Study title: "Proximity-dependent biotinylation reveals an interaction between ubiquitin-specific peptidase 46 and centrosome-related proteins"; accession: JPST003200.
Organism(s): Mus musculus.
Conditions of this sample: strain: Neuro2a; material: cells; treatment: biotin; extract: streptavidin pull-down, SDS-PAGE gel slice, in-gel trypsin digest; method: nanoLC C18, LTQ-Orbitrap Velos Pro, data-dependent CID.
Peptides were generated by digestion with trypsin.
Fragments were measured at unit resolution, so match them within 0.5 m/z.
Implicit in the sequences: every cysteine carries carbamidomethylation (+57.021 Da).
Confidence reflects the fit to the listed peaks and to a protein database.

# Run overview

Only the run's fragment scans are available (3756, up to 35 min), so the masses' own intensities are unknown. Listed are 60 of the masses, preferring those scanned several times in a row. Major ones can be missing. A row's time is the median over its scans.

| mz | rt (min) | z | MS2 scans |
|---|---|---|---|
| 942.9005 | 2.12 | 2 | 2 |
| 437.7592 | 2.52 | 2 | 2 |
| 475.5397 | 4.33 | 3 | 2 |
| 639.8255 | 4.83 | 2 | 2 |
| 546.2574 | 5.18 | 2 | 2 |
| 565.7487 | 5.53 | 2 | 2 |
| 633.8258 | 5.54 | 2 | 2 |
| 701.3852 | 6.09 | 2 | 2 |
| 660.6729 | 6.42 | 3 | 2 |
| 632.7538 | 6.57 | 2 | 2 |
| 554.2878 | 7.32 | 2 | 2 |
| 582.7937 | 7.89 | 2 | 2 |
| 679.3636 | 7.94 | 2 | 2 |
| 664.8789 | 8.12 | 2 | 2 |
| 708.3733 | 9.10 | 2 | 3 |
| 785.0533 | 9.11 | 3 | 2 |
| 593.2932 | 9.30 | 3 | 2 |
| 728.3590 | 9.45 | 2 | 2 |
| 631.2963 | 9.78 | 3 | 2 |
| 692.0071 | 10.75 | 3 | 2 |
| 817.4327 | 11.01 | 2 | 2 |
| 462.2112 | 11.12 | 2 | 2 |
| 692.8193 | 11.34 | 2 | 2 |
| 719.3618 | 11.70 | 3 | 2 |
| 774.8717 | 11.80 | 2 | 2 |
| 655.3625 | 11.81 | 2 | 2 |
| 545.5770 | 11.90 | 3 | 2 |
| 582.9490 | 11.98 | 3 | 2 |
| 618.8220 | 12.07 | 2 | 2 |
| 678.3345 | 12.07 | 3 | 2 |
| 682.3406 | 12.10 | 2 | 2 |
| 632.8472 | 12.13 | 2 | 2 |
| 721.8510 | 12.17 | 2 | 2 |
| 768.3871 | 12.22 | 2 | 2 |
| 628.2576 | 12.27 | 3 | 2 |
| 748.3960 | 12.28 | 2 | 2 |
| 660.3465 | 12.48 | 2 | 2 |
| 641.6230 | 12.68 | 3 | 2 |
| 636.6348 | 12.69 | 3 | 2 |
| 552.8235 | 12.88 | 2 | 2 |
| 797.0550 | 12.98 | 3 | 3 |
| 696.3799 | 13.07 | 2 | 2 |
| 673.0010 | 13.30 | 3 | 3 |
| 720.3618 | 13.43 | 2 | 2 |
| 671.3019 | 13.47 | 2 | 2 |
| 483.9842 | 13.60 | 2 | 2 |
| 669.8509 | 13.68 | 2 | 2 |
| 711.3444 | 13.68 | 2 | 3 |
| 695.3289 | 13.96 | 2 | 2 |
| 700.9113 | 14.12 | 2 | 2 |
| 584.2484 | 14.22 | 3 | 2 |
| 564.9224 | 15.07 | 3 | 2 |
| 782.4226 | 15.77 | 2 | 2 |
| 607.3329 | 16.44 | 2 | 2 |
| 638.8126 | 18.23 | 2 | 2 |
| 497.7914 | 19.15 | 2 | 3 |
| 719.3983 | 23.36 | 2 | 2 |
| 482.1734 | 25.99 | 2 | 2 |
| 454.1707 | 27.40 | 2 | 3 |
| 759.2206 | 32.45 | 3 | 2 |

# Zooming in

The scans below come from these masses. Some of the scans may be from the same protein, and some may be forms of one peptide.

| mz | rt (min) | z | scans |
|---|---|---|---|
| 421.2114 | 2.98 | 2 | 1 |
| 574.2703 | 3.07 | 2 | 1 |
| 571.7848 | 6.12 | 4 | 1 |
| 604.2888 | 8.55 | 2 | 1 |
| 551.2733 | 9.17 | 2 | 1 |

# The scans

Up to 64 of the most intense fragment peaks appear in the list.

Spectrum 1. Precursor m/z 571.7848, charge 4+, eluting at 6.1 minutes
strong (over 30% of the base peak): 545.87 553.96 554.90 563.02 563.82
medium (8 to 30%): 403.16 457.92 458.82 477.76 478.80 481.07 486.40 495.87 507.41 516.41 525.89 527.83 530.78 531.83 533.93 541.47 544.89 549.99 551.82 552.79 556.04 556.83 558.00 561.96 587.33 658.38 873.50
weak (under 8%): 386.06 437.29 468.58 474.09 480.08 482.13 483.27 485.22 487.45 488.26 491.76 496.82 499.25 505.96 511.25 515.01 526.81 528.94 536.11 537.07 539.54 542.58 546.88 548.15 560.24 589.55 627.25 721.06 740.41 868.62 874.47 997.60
What each peak is: -
Sequence: no confident match

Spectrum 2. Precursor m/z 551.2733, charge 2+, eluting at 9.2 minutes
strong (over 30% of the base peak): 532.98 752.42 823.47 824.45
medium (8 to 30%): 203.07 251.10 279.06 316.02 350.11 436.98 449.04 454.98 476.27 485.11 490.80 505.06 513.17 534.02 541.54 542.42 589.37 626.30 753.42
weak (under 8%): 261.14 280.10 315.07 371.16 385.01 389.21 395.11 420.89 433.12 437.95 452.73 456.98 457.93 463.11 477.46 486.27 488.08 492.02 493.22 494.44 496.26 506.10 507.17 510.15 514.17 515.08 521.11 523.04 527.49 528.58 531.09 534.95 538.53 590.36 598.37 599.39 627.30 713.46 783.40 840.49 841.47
What each peak is: y(4) 389.21 | y(5) +S 476.27 | y(6) +L 589.37 | y(7) +Y 752.42 | y(8) +A 823.47 | b(2) +FM 279.06 | b(3) +A 350.11 | b(4) +Y 513.17 | b(5) +L 626.30 | b(6) +S 713.46 | y(4)-H2O 371.16 | a(2) 251.10 | parent-H2O++ 542.42 | y(5) iso1 477.46 | b(4) iso1 514.17 | y(6) iso1 590.36 | b(5) iso1 627.30 | y(7) iso1 753.42 | y(8) iso1 824.45
Sequence: FMAYLSQGGK
ID confidence: almost certain, 99%
Alternative assignments: none found
Protein: Biotin--protein ligase (Hlcs, Q920N2)

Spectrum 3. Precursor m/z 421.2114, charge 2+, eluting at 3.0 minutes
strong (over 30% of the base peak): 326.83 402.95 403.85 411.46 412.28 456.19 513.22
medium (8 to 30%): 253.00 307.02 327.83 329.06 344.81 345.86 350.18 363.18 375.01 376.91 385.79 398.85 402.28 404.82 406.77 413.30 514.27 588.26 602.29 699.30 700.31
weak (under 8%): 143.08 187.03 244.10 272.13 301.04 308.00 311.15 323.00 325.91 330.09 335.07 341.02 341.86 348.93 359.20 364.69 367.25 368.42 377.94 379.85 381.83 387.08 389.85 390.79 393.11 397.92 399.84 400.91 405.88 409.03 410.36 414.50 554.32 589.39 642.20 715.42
What each peak is: y(2) +PR 272.13 | y(3) +S 359.20 | y(4) +P 456.19 | y(5) +G 513.22 | y(6) +E 642.20 | y(7) +G 699.30 | y(7)++ 350.18 | y(8)++ +A 385.79 | b(2) +AA 143.08 | b(4) +GE 329.06 | b(4)-H2O 311.15 | parent-H2O++ 412.28 | y(5) iso1 514.27 | y(7) iso1 700.31
Sequence: AAGEGPSPR
ID confidence: almost certain, 99%
Alternative assignments: none found
Protein: Biotin--protein ligase (Hlcs, Q920N2)

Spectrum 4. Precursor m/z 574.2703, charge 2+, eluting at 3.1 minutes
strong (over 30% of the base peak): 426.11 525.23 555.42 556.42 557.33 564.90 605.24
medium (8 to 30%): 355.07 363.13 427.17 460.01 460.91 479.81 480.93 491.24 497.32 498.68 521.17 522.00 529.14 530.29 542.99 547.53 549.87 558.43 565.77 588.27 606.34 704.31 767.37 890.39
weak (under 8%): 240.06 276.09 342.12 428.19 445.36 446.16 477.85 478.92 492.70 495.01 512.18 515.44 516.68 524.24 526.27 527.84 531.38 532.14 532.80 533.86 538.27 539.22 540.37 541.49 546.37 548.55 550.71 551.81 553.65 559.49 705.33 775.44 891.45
What each peak is: y(2) +TR 276.09 | y(3) +S 363.13 | y(4) +Q 491.24 | y(5) +N 605.24 | y(6) +V 704.31 | y(7) +A 775.44 | y(8) +D 890.39 | y(5)-NH3 588.27 | b(2)-H2O 240.06 | b(3)-H2O 355.07 | b(4)-H2O 426.11 | b(5)-H2O 525.23 | b(7)-H2O 767.37 | parent-H2O++ 564.90 | y(5) iso1 606.34 | y(6) iso1 705.33 | y(8) iso1 891.45
Sequence: EQDAVNQSTR
ID confidence: almost certain, 99%
Alternative assignments: none found
Protein: Eukaryotic elongation factor 2 kinase (Eef2k, O08796)

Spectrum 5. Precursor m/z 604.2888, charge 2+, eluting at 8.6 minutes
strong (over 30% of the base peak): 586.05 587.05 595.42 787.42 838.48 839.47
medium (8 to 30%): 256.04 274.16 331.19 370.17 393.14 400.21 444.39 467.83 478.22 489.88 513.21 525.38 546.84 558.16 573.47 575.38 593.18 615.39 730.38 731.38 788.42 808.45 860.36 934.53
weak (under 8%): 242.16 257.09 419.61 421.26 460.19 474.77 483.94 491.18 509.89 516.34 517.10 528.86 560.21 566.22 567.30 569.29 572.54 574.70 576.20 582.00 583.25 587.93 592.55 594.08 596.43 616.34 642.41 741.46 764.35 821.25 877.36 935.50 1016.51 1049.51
What each peak is: y(3) +GVR 331.19 | y(4) +L 444.39 | y(6) +GN 615.39 | y(7) +D 730.38 | y(8) +G 787.42 | y(9) +F 934.53 | y(9)++ 467.83 | y(10) +D 1049.51 | y(10)++ 525.38 | b(4) 421.26 | b(5) +G 478.22 | b(6) +D 593.18 | b(8) +GN 764.35 | b(9) +L 877.36 | b(3)-H2O 256.04 | b(5)-H2O 460.19 | b(9)-NH3 860.36 | b(11)-NH3 1016.51 | a(4) 393.14 | b(3) or y(2) 274.16 | parent-H2O++ 595.42 | y(6) iso1 616.34 | y(7) iso1 731.38 | y(8) iso1 788.42 | y(9) iso1 935.50
Sequence: GTDFGDGNLGVR
ID confidence: almost certain, 99%
Alternative assignments: none found
Protein: Eukaryotic elongation factor 2 kinase (Eef2k, O08796)

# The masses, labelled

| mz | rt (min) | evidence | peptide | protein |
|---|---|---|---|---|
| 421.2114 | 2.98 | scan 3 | AAGEGPSPR | Hlcs |
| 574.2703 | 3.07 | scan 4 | EQDAVNQSTR | Eef2k |
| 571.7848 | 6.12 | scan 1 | not assigned | - |
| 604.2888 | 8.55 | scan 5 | GTDFGDGNLGVR | Eef2k |
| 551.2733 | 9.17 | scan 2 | FMAYLSQGGK | Hlcs |

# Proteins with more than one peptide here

- Scans 2 and 3: 2 peptides of Biotin--protein ligase (Hlcs, Q920N2). These scans cover residues 67-75 and 232-241 of its 722 residues.
- Scans 4 and 5: 2 peptides of Eukaryotic elongation factor 2 kinase (Eef2k, O08796). These scans cover residues 291-302 and 331-340 of its 724 residues.